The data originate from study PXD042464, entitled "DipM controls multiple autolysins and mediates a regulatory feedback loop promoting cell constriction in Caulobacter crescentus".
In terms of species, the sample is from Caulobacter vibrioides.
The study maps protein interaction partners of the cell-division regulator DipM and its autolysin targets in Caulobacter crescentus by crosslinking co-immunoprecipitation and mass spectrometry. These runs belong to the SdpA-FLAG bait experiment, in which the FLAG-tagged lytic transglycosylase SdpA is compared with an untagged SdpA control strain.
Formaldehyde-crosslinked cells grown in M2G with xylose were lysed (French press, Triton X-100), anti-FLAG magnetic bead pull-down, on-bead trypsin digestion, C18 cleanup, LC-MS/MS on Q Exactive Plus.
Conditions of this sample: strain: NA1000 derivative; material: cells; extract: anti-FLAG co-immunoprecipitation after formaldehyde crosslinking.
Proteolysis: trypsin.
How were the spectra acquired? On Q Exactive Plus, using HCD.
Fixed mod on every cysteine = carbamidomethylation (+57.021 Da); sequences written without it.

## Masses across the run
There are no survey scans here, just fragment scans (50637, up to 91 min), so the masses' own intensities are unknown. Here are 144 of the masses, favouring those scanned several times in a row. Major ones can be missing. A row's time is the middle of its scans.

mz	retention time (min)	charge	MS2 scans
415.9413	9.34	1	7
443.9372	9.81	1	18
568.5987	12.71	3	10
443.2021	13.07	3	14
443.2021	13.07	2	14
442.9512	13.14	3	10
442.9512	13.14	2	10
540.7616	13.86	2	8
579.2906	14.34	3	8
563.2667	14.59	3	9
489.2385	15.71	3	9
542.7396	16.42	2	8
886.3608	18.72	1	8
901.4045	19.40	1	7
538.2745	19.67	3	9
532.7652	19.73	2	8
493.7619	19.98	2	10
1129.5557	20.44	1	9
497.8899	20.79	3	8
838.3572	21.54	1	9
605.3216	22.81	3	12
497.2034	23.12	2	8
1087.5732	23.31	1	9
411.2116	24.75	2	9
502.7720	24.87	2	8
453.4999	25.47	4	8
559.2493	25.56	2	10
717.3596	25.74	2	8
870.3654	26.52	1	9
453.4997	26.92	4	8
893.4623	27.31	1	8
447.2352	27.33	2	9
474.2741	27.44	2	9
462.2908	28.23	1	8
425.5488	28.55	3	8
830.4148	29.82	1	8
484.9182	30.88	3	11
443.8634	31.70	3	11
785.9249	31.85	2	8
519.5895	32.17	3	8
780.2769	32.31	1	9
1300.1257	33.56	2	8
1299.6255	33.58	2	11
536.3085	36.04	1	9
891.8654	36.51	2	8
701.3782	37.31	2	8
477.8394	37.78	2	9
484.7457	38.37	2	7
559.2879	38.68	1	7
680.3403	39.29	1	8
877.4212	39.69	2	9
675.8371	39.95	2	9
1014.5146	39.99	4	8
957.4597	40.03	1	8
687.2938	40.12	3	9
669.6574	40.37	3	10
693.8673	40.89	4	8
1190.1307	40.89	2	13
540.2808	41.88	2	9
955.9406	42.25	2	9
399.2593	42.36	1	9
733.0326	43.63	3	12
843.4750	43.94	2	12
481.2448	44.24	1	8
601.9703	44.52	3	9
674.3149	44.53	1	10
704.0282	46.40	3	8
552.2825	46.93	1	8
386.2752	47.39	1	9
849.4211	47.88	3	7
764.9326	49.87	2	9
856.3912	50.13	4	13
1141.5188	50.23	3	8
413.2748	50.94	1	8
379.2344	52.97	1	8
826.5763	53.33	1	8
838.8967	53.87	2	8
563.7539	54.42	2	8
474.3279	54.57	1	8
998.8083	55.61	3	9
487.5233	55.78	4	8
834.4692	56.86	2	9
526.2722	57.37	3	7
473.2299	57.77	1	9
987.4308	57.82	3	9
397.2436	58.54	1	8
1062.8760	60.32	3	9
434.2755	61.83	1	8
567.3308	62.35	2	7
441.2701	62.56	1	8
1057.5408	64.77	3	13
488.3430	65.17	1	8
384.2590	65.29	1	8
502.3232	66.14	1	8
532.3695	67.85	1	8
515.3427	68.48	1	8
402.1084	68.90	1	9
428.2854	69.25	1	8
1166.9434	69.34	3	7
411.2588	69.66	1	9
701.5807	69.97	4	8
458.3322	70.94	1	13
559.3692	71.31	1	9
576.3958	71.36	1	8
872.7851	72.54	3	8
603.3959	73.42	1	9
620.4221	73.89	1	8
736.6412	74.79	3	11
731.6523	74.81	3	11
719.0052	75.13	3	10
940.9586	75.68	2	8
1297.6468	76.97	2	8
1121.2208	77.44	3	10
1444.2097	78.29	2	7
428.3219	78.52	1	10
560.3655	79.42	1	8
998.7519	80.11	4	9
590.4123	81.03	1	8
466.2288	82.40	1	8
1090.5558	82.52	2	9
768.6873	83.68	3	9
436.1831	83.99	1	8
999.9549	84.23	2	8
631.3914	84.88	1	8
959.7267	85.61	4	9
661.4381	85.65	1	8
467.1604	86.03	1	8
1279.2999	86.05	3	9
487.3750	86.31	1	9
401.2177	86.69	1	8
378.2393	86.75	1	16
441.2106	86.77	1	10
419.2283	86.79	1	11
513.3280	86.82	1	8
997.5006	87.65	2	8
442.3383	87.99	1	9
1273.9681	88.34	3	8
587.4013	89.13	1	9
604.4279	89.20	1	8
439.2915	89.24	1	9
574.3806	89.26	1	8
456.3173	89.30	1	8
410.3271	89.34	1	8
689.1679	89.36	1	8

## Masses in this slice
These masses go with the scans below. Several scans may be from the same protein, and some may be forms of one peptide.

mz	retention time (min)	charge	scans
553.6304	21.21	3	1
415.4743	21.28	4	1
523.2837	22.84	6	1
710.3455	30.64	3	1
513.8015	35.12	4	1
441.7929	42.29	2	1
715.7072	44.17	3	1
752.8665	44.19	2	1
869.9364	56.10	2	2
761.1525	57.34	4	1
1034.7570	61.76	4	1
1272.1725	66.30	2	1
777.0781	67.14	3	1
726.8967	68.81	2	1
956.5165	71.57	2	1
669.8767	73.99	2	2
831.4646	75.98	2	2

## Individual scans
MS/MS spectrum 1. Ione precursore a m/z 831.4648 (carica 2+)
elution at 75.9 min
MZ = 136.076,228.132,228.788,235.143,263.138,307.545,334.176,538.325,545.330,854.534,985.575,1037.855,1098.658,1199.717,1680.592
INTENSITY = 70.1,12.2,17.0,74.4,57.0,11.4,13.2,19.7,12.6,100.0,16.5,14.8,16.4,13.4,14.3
Possible peptides:
- YVAETLMPLVLDLGK	0.99
Matched peaks: [(136.076, "immonium Y"), (235.143, "a2+"), (263.138, "b2+"), (334.176, "b3+"), (538.325, "int(PLVLD)"), (545.330, "y5+"), (854.534, "y8+"), (985.575, "y9+"), (1098.658, "y10+"), (1199.717, "y11+")]

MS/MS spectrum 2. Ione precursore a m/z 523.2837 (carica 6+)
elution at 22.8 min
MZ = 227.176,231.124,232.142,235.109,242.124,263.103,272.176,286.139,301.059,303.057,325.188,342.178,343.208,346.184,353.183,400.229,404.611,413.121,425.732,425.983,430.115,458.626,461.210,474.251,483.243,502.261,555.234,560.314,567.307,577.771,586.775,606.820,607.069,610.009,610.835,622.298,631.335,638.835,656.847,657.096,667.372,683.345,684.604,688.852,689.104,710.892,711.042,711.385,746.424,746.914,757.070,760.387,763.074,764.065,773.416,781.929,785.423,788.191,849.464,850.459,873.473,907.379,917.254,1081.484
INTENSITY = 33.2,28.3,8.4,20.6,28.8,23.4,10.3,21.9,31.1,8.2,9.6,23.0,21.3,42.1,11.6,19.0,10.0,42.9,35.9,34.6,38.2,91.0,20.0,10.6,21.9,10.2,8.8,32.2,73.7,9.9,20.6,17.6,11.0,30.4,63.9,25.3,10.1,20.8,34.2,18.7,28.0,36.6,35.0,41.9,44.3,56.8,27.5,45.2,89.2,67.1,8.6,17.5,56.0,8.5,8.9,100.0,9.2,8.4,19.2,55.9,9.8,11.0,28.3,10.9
Possible peptides:
- LIGVEAAGHGVSTDKHAASLTGGRPGVLHGNR	0.90
Matched peaks: [(227.176, "b2+"), (242.124, "y4++"), (286.139, "int(GVE)"), (346.184, "y3+"), (483.243, "y4+"), (560.314, "y11++"), (567.307, "y17+++"), (610.009, "y18+++"), (610.835, "y12++"), (667.372, "y13++"), (710.892, "y14++"), (711.042, "y21+++"), (763.074, "y23+++"), (773.416, "y16-NH3++"), (781.929, "y16++"), (849.464, "y8+"), (850.459, "y17++")]

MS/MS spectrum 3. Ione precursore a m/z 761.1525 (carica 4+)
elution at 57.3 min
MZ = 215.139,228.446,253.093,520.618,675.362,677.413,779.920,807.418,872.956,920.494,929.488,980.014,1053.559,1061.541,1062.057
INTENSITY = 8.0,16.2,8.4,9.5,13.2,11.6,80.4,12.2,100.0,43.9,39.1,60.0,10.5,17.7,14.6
Possible peptides:
- AAIIHDWLYTIGEPGKREEADQIFLR	0.60
Matched peaks: [(215.139, "int(TI)"), (253.093, "int(HD)"), (779.920, "y13++"), (807.418, "b7+"), (872.956, "y15++"), (920.494, "b8+"), (929.488, "y16++"), (980.014, "y17++"), (1061.541, "y18++")]

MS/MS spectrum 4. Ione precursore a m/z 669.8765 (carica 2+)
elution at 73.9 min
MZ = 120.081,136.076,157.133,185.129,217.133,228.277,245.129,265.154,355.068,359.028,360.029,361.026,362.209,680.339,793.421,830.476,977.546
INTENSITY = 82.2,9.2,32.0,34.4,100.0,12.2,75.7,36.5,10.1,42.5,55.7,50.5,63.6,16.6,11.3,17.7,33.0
Possible peptides:
- ALLKEFQFPFV	0.90
Matched peaks: [(120.081, "immonium F"), (157.133, "a2+"), (185.129, "b2+"), (217.133, "int(FP-CO)"), (245.129, "int(FP)"), (265.154, "y2+"), (362.209, "y3+"), (830.476, "b7+"), (977.546, "b8+")]

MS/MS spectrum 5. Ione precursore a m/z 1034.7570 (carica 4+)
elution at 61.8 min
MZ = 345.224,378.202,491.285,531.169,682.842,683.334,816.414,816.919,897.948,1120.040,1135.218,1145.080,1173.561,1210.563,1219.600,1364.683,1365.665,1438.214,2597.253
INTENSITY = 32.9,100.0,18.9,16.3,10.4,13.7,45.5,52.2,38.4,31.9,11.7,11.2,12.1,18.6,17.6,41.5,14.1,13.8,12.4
Possible peptides:
- TYLLQDDDGQIIDAHSISAGLDYPGIGPEHSFLHDIGR	0.60
Matched peaks: [(345.224, "y3+"), (378.202, "b3+"), (491.285, "b4+"), (682.842, "y12++"), (816.414, "y15++"), (816.919, "y15++ isotope"), (897.948, "y16++"), (1219.600, "y23++"), (1364.683, "y12+")]

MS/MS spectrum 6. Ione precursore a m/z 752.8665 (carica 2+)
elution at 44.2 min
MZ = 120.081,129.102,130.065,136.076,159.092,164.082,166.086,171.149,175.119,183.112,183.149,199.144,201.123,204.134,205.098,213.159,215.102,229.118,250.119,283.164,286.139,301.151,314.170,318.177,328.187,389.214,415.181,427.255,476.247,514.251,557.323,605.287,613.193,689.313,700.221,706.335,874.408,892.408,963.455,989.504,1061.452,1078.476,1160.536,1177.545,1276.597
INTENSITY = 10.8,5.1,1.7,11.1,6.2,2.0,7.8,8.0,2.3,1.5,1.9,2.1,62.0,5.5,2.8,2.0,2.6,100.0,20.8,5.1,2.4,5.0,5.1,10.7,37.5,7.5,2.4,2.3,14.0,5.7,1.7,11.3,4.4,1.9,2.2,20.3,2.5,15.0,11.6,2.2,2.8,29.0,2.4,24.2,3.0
Possible peptides:
- DLVVDAWTESANGK	0.99
Matched peaks: [(129.102, "y1-H2O+"), (159.092, "immonium W"), (171.149, "int(VV-CO)"), (199.144, "int(VV)"), (201.123, "a2+"), (204.134, "y2+"), (213.159, "int(LV)"), (215.102, "int(VD)"), (229.118, "b2+"), (286.139, "int(VDA)"), (301.151, "y3-NH3+"), (314.170, "int(VVD)"), (318.177, "y3+"), (328.187, "b3+"), (389.214, "y4+"), (427.255, "b4+"), (476.247, "y5+"), (605.287, "y6+"), (689.313, "y7-NH3+"), (706.335, "y7+"), (874.408, "y8-H2O+"), (892.408, "y8+"), (963.455, "y9+"), (1061.452, "y10-NH3+"), (1078.476, "y10+"), (1177.545, "y11+")]

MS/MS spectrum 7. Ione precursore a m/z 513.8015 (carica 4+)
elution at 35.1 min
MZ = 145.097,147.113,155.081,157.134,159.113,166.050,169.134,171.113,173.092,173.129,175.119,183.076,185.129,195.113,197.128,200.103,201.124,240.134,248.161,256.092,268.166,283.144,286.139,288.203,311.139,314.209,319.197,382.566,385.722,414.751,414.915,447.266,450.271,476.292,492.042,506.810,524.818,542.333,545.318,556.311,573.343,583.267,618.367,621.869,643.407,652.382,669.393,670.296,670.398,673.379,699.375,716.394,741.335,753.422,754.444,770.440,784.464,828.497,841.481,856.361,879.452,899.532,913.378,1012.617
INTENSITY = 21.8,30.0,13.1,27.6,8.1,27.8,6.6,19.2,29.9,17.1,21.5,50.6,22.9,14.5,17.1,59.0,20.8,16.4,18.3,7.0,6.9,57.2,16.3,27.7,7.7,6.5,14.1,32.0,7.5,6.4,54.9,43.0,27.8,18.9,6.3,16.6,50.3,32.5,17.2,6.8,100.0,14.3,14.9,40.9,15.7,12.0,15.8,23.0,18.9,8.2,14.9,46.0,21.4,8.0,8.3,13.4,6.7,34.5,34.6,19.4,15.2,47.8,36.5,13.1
Possible peptides:
- AQTALKDLQAIAGQKPVATK	0.99
Matched peaks: [(147.113, "y1+"), (183.076, "b2-NH3+"), (200.103, "b2+"), (201.124, "y4-NH3++"), (248.161, "y2+"), (268.166, "int(PVA)"), (283.144, "b3-H2O+"), (319.197, "y3+"), (414.751, "y8++"), (450.271, "y9++"), (506.810, "y10++"), (542.333, "y11++"), (618.367, "y18+++"), (643.407, "y6+"), (754.444, "y7-NH3+"), (784.464, "y15++"), (828.497, "y8+"), (841.481, "b8+"), (899.532, "y9+"), (1012.617, "y10+")]

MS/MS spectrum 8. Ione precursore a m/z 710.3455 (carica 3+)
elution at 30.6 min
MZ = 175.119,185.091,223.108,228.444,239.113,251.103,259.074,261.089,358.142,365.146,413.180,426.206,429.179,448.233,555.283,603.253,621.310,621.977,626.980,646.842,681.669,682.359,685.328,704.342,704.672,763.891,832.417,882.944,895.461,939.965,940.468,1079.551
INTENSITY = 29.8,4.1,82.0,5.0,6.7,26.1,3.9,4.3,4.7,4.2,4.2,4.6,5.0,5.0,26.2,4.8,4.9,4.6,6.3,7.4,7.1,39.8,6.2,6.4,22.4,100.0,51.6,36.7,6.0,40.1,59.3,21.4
Possible peptides:
- SYNTHYAGRPSPLYFAER	0.99
Matched peaks: [(175.119, "y1+"), (185.091, "int(PS)"), (223.108, "a2+"), (239.113, "int(TH)"), (251.103, "b2+"), (365.146, "b3+"), (448.233, "y7++"), (603.253, "b5+"), (626.980, "y16+++"), (646.842, "y11++"), (682.359, "y12++"), (685.328, "y5+"), (704.342, "p-H2O+++"), (704.672, "p-NH3+++"), (763.891, "y13++"), (832.417, "y14++"), (882.944, "y15++"), (895.461, "y7+"), (939.965, "y16++"), (940.468, "y16++ isotope"), (1079.551, "y9+")]

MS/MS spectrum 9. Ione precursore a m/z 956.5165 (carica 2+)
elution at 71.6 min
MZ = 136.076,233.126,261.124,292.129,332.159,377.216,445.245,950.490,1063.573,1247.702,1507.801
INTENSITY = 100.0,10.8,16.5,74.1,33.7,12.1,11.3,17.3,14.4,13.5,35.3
Possible peptides:
- AGYLPYAIIDGYQQLVK	0.90
Matched peaks: [(136.076, "immonium Y"), (233.126, "int(PY-CO)"), (261.124, "int(PY)"), (292.129, "b3+"), (332.159, "int(PYA)"), (445.245, "int(LPYA)"), (950.490, "y8+"), (1063.573, "y9+"), (1247.702, "y11+"), (1507.801, "y13+")]

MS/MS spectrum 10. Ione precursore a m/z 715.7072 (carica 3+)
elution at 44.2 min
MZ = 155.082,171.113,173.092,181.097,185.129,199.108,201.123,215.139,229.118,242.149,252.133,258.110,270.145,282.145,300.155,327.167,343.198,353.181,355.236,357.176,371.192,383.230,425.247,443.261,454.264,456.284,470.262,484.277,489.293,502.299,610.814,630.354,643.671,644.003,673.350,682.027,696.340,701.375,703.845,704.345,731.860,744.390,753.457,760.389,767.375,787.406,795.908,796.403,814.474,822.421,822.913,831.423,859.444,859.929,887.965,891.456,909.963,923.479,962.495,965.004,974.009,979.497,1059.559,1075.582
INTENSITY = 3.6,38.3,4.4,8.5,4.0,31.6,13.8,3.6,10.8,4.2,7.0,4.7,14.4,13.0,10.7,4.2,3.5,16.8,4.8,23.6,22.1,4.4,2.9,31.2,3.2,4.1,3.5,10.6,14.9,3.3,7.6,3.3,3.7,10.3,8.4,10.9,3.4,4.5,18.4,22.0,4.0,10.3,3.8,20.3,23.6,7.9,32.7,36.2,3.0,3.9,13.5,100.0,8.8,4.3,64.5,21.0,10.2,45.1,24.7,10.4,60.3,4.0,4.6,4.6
Possible peptides:
- TPTAIAAIGEYAREPDRWK	0.99
Matched peaks: [(155.082, "int(TA-H2O)"), (171.113, "a2+"), (173.092, "int(TA)"), (181.097, "b2-H2O+"), (185.129, "int(AI)"), (199.108, "b2+"), (242.149, "int(AIG)"), (252.133, "int(PTA-H2O)"), (270.145, "int(PTA)"), (282.145, "b3-H2O+"), (300.155, "b3+"), (343.198, "a4+"), (353.181, "b4-H2O+"), (371.192, "b4+"), (383.230, "int(PTAI)"), (454.264, "int(PTAIA)"), (456.284, "a5+"), (484.277, "b5+"), (489.293, "y3+"), (610.814, "y9++"), (682.027, "y18+++"), (701.375, "y5+"), (703.845, "y11++"), (704.345, "y11++ isotope"), (760.389, "y12++"), (795.908, "y13++"), (796.403, "y13++ isotope"), (822.421, "y14-H2O++"), (822.913, "y14-NH3++"), (831.423, "y14++"), (887.965, "y15++"), (923.479, "y16++"), (965.004, "y17-H2O++"), (974.009, "y17++")]

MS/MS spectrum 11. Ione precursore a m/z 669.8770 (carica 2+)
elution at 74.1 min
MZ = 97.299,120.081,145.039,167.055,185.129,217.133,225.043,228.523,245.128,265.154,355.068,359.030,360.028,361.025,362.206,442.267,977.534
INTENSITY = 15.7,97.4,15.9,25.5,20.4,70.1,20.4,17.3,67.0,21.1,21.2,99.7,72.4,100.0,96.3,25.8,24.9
Same precursor as scan 4 and at about the same time. The peaks in common include scan 4's b2+, b8+, y2+ and y3+.
Possible peptides:
- ALLKEFQFPFV	0.70
Matched peaks: [(120.081, "immonium F"), (185.129, "b2+"), (265.154, "y2+"), (362.206, "y3+"), (977.534, "b8+")]

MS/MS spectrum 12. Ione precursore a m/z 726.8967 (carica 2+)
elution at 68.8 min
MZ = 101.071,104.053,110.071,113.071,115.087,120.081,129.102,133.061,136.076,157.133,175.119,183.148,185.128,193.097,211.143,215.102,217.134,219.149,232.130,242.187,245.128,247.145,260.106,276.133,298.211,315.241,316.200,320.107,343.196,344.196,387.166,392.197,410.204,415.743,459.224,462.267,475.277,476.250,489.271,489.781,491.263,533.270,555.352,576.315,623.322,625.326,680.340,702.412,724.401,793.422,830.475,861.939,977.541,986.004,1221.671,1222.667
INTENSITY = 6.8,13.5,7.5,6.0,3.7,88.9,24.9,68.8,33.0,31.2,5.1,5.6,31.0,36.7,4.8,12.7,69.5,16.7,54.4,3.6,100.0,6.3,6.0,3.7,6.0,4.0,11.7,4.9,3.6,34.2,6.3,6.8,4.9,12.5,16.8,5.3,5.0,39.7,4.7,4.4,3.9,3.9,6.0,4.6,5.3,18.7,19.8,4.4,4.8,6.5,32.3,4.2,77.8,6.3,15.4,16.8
Relative to scan 4, this peptide measures about 114.04 Da heavier. Recurring here: that scan's b2+, b7+ and b8+. Shifted by that mass: that scan's y3+ to 476.250 (y4+ here).
Possible peptides:
- ALLKEFQFPFVN	0.99
Matched peaks: [(101.071, "immonium Q"), (120.081, "immonium F"), (133.061, "y1+"), (157.133, "a2+"), (185.128, "b2+"), (215.102, "y2-NH3+"), (217.134, "int(FP-CO)"), (219.149, "int(FV-CO)"), (232.130, "y2+"), (242.187, "int(LK)"), (245.128, "int(FP)"), (247.145, "int(FV)"), (276.133, "int(FQ)"), (298.211, "b3+"), (343.196, "b6-NH3++"), (344.196, "int(PFV)"), (392.197, "int(FPF)"), (415.743, "b7++"), (459.224, "y4-NH3+"), (476.250, "y4+"), (489.271, "b8++"), (491.263, "int(FPFV)"), (533.270, "int(KEFQ)"), (555.352, "b5+"), (623.322, "y5+"), (702.412, "b6+"), (830.475, "b7+"), (977.541, "b8+"), (1221.671, "b10+"), (1222.667, "b10+ isotope")]

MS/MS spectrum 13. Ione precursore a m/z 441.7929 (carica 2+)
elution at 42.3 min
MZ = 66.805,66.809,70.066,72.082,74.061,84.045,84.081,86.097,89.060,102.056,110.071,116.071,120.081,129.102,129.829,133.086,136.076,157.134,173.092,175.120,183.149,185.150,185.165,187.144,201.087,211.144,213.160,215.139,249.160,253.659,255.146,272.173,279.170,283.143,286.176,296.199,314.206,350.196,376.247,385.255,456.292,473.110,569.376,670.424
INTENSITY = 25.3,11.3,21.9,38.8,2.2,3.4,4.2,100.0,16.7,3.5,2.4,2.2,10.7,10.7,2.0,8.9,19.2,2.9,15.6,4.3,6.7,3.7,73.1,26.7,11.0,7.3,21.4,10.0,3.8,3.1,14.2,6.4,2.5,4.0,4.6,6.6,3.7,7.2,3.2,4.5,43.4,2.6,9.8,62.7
Possible peptides:
- LVTIALPR	0.99
Matched peaks: [(70.066, "immonium P"), (72.082, "immonium V"), (74.061, "immonium T"), (86.097, "immonium L/I"), (175.120, "y1+"), (183.149, "int(LP-CO)"), (185.165, "a2+"), (187.144, "int(TI-CO)"), (211.144, "int(LP)"), (213.160, "b2+"), (215.139, "int(TI)"), (255.146, "y2-NH3+"), (272.173, "y2+"), (286.176, "int(TIA)"), (296.199, "b3-H2O+"), (314.206, "b3+"), (376.247, "y7-H2O++"), (385.255, "y3+"), (456.292, "y4+"), (569.376, "y5+"), (670.424, "y6+")]

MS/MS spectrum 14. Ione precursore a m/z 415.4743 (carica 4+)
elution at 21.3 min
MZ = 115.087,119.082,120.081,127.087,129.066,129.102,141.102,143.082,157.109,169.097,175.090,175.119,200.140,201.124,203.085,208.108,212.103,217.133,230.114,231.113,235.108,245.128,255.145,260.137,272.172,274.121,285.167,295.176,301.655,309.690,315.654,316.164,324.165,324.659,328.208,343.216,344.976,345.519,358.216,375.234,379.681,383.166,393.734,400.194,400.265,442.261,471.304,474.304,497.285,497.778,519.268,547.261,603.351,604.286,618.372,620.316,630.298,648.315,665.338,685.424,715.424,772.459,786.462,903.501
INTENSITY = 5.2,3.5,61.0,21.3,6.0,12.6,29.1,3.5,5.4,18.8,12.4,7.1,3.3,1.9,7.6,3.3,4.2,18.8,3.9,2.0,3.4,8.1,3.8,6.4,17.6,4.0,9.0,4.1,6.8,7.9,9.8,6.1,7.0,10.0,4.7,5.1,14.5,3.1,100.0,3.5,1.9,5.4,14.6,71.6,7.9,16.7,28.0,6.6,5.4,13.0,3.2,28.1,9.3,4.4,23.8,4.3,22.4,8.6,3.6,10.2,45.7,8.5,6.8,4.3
Possible peptides:
- RQDFTQPAPFAKPR	0.99
Matched peaks: [(120.081, "immonium F"), (141.102, "int(PA-CO)"), (157.109, "y1-H2O+"), (169.097, "int(PA)"), (175.119, "y1+"), (200.140, "int(AK)"), (212.103, "int(TQ-H2O)"), (217.133, "int(PF-CO)"), (230.114, "int(TQ)"), (245.128, "int(PF)"), (255.145, "y2-NH3+"), (272.172, "y2+"), (285.167, "b2+"), (295.176, "y8+++"), (309.690, "y5++"), (315.654, "b5-H2O++"), (316.164, "int(APF)"), (324.659, "b5++"), (358.216, "y6++"), (379.681, "b6-H2O++"), (383.166, "b3-NH3+"), (393.734, "y7++"), (400.194, "b3+"), (400.265, "y3+"), (442.261, "y8++"), (471.304, "y4+"), (497.778, "y9-NH3++"), (519.268, "a4+"), (547.261, "b4+"), (618.372, "y5+"), (620.316, "a5+"), (630.298, "b5-H2O+"), (648.315, "b5+"), (715.424, "y6+"), (786.462, "y7+")]

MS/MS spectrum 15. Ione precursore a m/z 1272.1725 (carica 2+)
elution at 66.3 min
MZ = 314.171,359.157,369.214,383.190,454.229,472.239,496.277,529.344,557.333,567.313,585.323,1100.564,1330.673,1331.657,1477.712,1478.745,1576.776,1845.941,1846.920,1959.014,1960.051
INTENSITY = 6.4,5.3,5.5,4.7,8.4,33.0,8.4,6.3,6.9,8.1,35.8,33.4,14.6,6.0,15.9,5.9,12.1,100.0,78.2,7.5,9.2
Possible peptides:
- IASAEILPTAVFTEPNTGSDLGALR	0.90
Matched peaks: [(314.171, "int(AEI)"), (359.157, "int(ASAE)"), (369.214, "int(PTAV)"), (454.229, "b5-H2O+"), (472.239, "b5+"), (529.344, "y5+"), (567.313, "b6-H2O+"), (585.323, "b6+"), (1100.564, "y11+"), (1330.673, "y13+"), (1477.712, "y14+"), (1576.776, "y15+"), (1845.941, "y18+"), (1959.014, "y19+")]

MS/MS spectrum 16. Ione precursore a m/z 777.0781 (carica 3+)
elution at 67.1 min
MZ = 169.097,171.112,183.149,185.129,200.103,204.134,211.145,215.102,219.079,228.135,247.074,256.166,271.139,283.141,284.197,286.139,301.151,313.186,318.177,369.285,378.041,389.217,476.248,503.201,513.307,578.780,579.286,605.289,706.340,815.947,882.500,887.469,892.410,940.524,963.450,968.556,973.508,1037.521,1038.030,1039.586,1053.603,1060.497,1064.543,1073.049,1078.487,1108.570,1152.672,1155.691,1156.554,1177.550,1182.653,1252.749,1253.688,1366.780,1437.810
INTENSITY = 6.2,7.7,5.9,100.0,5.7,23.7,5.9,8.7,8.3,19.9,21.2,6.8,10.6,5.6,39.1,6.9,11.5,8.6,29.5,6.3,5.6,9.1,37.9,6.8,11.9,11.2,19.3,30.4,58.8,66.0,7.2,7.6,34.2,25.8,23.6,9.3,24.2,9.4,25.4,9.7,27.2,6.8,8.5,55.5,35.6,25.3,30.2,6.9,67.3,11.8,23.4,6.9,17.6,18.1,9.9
Against scan 6, this peptide measures about 824.49 Da heavier. The peaks in common include scan 6's y4+, y5+, y6+, y7+, y8+, y9+, y10+ and y11+. Shifted by that mass: scan 6's b2+ to 1053.603 (b11+ here), b3+ to 1152.672 (b12+ here).
Possible peptides:
- IAAGATALRDLVVDAWTESANGK	0.99
Matched peaks: [(185.129, "b2+"), (200.103, "int(AAG)"), (204.134, "y2+"), (215.102, "int(VD)"), (256.166, "b3+"), (271.139, "int(AAGA)"), (286.139, "int(VDA)"), (301.151, "y3-NH3+"), (313.186, "b4+"), (318.177, "y3+"), (389.217, "y4+"), (476.248, "y5+"), (605.289, "y6+"), (706.340, "y7+"), (887.469, "y16++"), (892.410, "y8+"), (940.524, "b10+"), (963.450, "y9+"), (973.508, "y18++"), (1037.521, "y20++"), (1053.603, "b11+"), (1064.543, "y21-NH3++"), (1073.049, "y21++"), (1078.487, "y10+"), (1108.570, "y22++"), (1152.672, "b12+"), (1177.550, "y11+"), (1366.780, "b14+"), (1437.810, "b15+")]

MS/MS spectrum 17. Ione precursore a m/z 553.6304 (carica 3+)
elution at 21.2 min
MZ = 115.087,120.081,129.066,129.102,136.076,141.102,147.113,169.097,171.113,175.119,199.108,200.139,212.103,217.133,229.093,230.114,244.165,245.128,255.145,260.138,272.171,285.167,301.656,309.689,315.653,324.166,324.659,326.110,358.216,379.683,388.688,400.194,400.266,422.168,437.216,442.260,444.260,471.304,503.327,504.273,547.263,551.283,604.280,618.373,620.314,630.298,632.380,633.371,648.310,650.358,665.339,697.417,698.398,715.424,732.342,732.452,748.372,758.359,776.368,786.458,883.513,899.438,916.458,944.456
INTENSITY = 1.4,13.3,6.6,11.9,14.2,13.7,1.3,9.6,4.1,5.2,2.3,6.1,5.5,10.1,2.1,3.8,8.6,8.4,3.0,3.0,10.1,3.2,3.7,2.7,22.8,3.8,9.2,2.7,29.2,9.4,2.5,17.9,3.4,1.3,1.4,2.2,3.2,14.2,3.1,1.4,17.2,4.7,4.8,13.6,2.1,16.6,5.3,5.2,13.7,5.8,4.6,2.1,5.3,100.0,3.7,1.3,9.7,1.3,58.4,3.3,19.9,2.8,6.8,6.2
Same neutral mass as scan 14, at another charge and at about the same time. Recurring here: scan 14's y3+, y4+, y5+, y5++, y6+, y6++, y7+ and y8++.
Possible peptides:
- RQDFTQPAPFAKPR	0.99
Matched peaks: [(120.081, "immonium F"), (141.102, "int(PA-CO)"), (169.097, "int(PA)"), (175.119, "y1+"), (200.139, "int(AK)"), (212.103, "int(TQ-H2O)"), (217.133, "int(PF-CO)"), (230.114, "int(TQ)"), (245.128, "int(PF)"), (255.145, "y2-NH3+"), (272.171, "y2+"), (285.167, "b2+"), (309.689, "y5++"), (315.653, "b5-H2O++"), (324.659, "b5++"), (358.216, "y6++"), (379.683, "b6-H2O++"), (388.688, "b6++"), (400.194, "b3+"), (400.266, "y3+"), (437.216, "b7++"), (442.260, "y8++"), (444.260, "int(PFAK)"), (471.304, "y4+"), (547.263, "b4+"), (618.373, "y5+"), (620.314, "a5+"), (630.298, "b5-H2O+"), (648.310, "b5+"), (698.398, "y6-NH3+"), (715.424, "y6+"), (748.372, "a6+"), (758.359, "b6-H2O+"), (776.368, "b6+"), (786.458, "y7+"), (883.513, "y8+"), (916.458, "a8+"), (944.456, "b8+")]

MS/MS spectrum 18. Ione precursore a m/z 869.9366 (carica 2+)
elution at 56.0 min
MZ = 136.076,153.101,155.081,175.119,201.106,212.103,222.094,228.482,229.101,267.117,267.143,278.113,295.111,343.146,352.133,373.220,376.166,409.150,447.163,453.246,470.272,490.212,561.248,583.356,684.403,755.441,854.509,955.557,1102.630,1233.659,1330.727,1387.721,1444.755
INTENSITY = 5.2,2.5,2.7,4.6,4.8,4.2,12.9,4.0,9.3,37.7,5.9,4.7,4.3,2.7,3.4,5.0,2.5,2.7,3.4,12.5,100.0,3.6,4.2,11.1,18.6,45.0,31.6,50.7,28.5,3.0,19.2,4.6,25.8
Possible peptides:
- MYGGPMFTVATLPPTR	0.99
Matched peaks: [(136.076, "immonium Y"), (155.081, "int(GP)"), (175.119, "y1+"), (201.106, "int(PM-CO)"), (212.103, "int(GGP)"), (229.101, "int(PM)"), (267.117, "a2+"), (278.113, "int(YGG)"), (295.111, "b2+"), (352.133, "b3+"), (373.220, "y3+"), (376.166, "int(PMF)"), (409.150, "b4+"), (453.246, "y4-NH3+"), (470.272, "y4+"), (583.356, "y5+"), (684.403, "y6+"), (755.441, "y7+"), (854.509, "y8+"), (955.557, "y9+"), (1102.630, "y10+"), (1233.659, "y11+"), (1330.727, "y12+"), (1444.755, "y14+")]

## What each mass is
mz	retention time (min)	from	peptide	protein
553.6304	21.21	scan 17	RQDFTQPAPFAKPR	DUF1353 domain-containing protein (A0A0H3C324)
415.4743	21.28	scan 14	RQDFTQPAPFAKPR	DUF1353 domain-containing protein (A0A0H3C324)
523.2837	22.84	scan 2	LIGVEAAGHGVSTDKHAASLTGGRPGVLHGNR	trpB
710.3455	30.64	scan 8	SYNTHYAGRPSPLYFAER	trpB
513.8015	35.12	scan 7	AQTALKDLQAIAGQKPVATK	rplE
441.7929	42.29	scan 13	LVTIALPR	rplE
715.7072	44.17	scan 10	TPTAIAAIGEYAREPDRWK	Zinc dependent phospholipase C/S1-P1 nuclease-family protein (A0A0H3C6P5)
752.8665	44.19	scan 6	DLVVDAWTESANGK	Zinc dependent phospholipase C/S1-P1 nuclease-family protein (A0A0H3C6P5)
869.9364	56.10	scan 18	MYGGPMFTVATLPPTR	Zinc dependent phospholipase C/S1-P1 nuclease-family protein (A0A0H3C6P5)
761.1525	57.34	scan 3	AAIIHDWLYTIGEPGKREEADQIFLR (uncertain)	DUF1353 domain-containing protein (A0A0H3C324), if the peptide is right
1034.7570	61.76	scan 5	TYLLQDDDGQIIDAHSISAGLDYPGIGPEHSFLHDIGR (uncertain)	trpB, if the peptide is right
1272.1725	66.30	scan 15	IASAEILPTAVFTEPNTGSDLGALR	Acyl-CoA dehydrogenase (A0A0H3CAZ0)
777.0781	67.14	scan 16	IAAGATALRDLVVDAWTESANGK	Zinc dependent phospholipase C/S1-P1 nuclease-family protein (A0A0H3C6P5)
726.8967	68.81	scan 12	ALLKEFQFPFVN	rplE
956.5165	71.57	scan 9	AGYLPYAIIDGYQQLVK	Zinc dependent phospholipase C/S1-P1 nuclease-family protein (A0A0H3C6P5)
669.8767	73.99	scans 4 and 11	ALLKEFQFPFV	rplE
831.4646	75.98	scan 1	YVAETLMPLVLDLGK	trpB

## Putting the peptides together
- Scans 1, 2 and 8: 3 peptides of Tryptophan synthase beta chain (trpB, P12290). These scans cover residues 27-41, 58-75 and 264-295 of its 406 residues. Scan 5 may belong here too.
- Scans 4, 7, 12 and 13: 4 peptides of Large ribosomal subunit protein uL5 (rplE, B8H4E6). These scans cover residues 56-75, 109-116 and 174-185 of its 185 residues. Scan 11 may belong here too.
- Scans 6, 9, 10, 16 and 18: 5 peptides of Zinc dependent phospholipase C/S1-P1 nuclease-family protein (CCNA_01183, A0A0H3C6P5). These scans cover residues 52-70, 94-109, 126-142 and 293-315 of its 342 residues.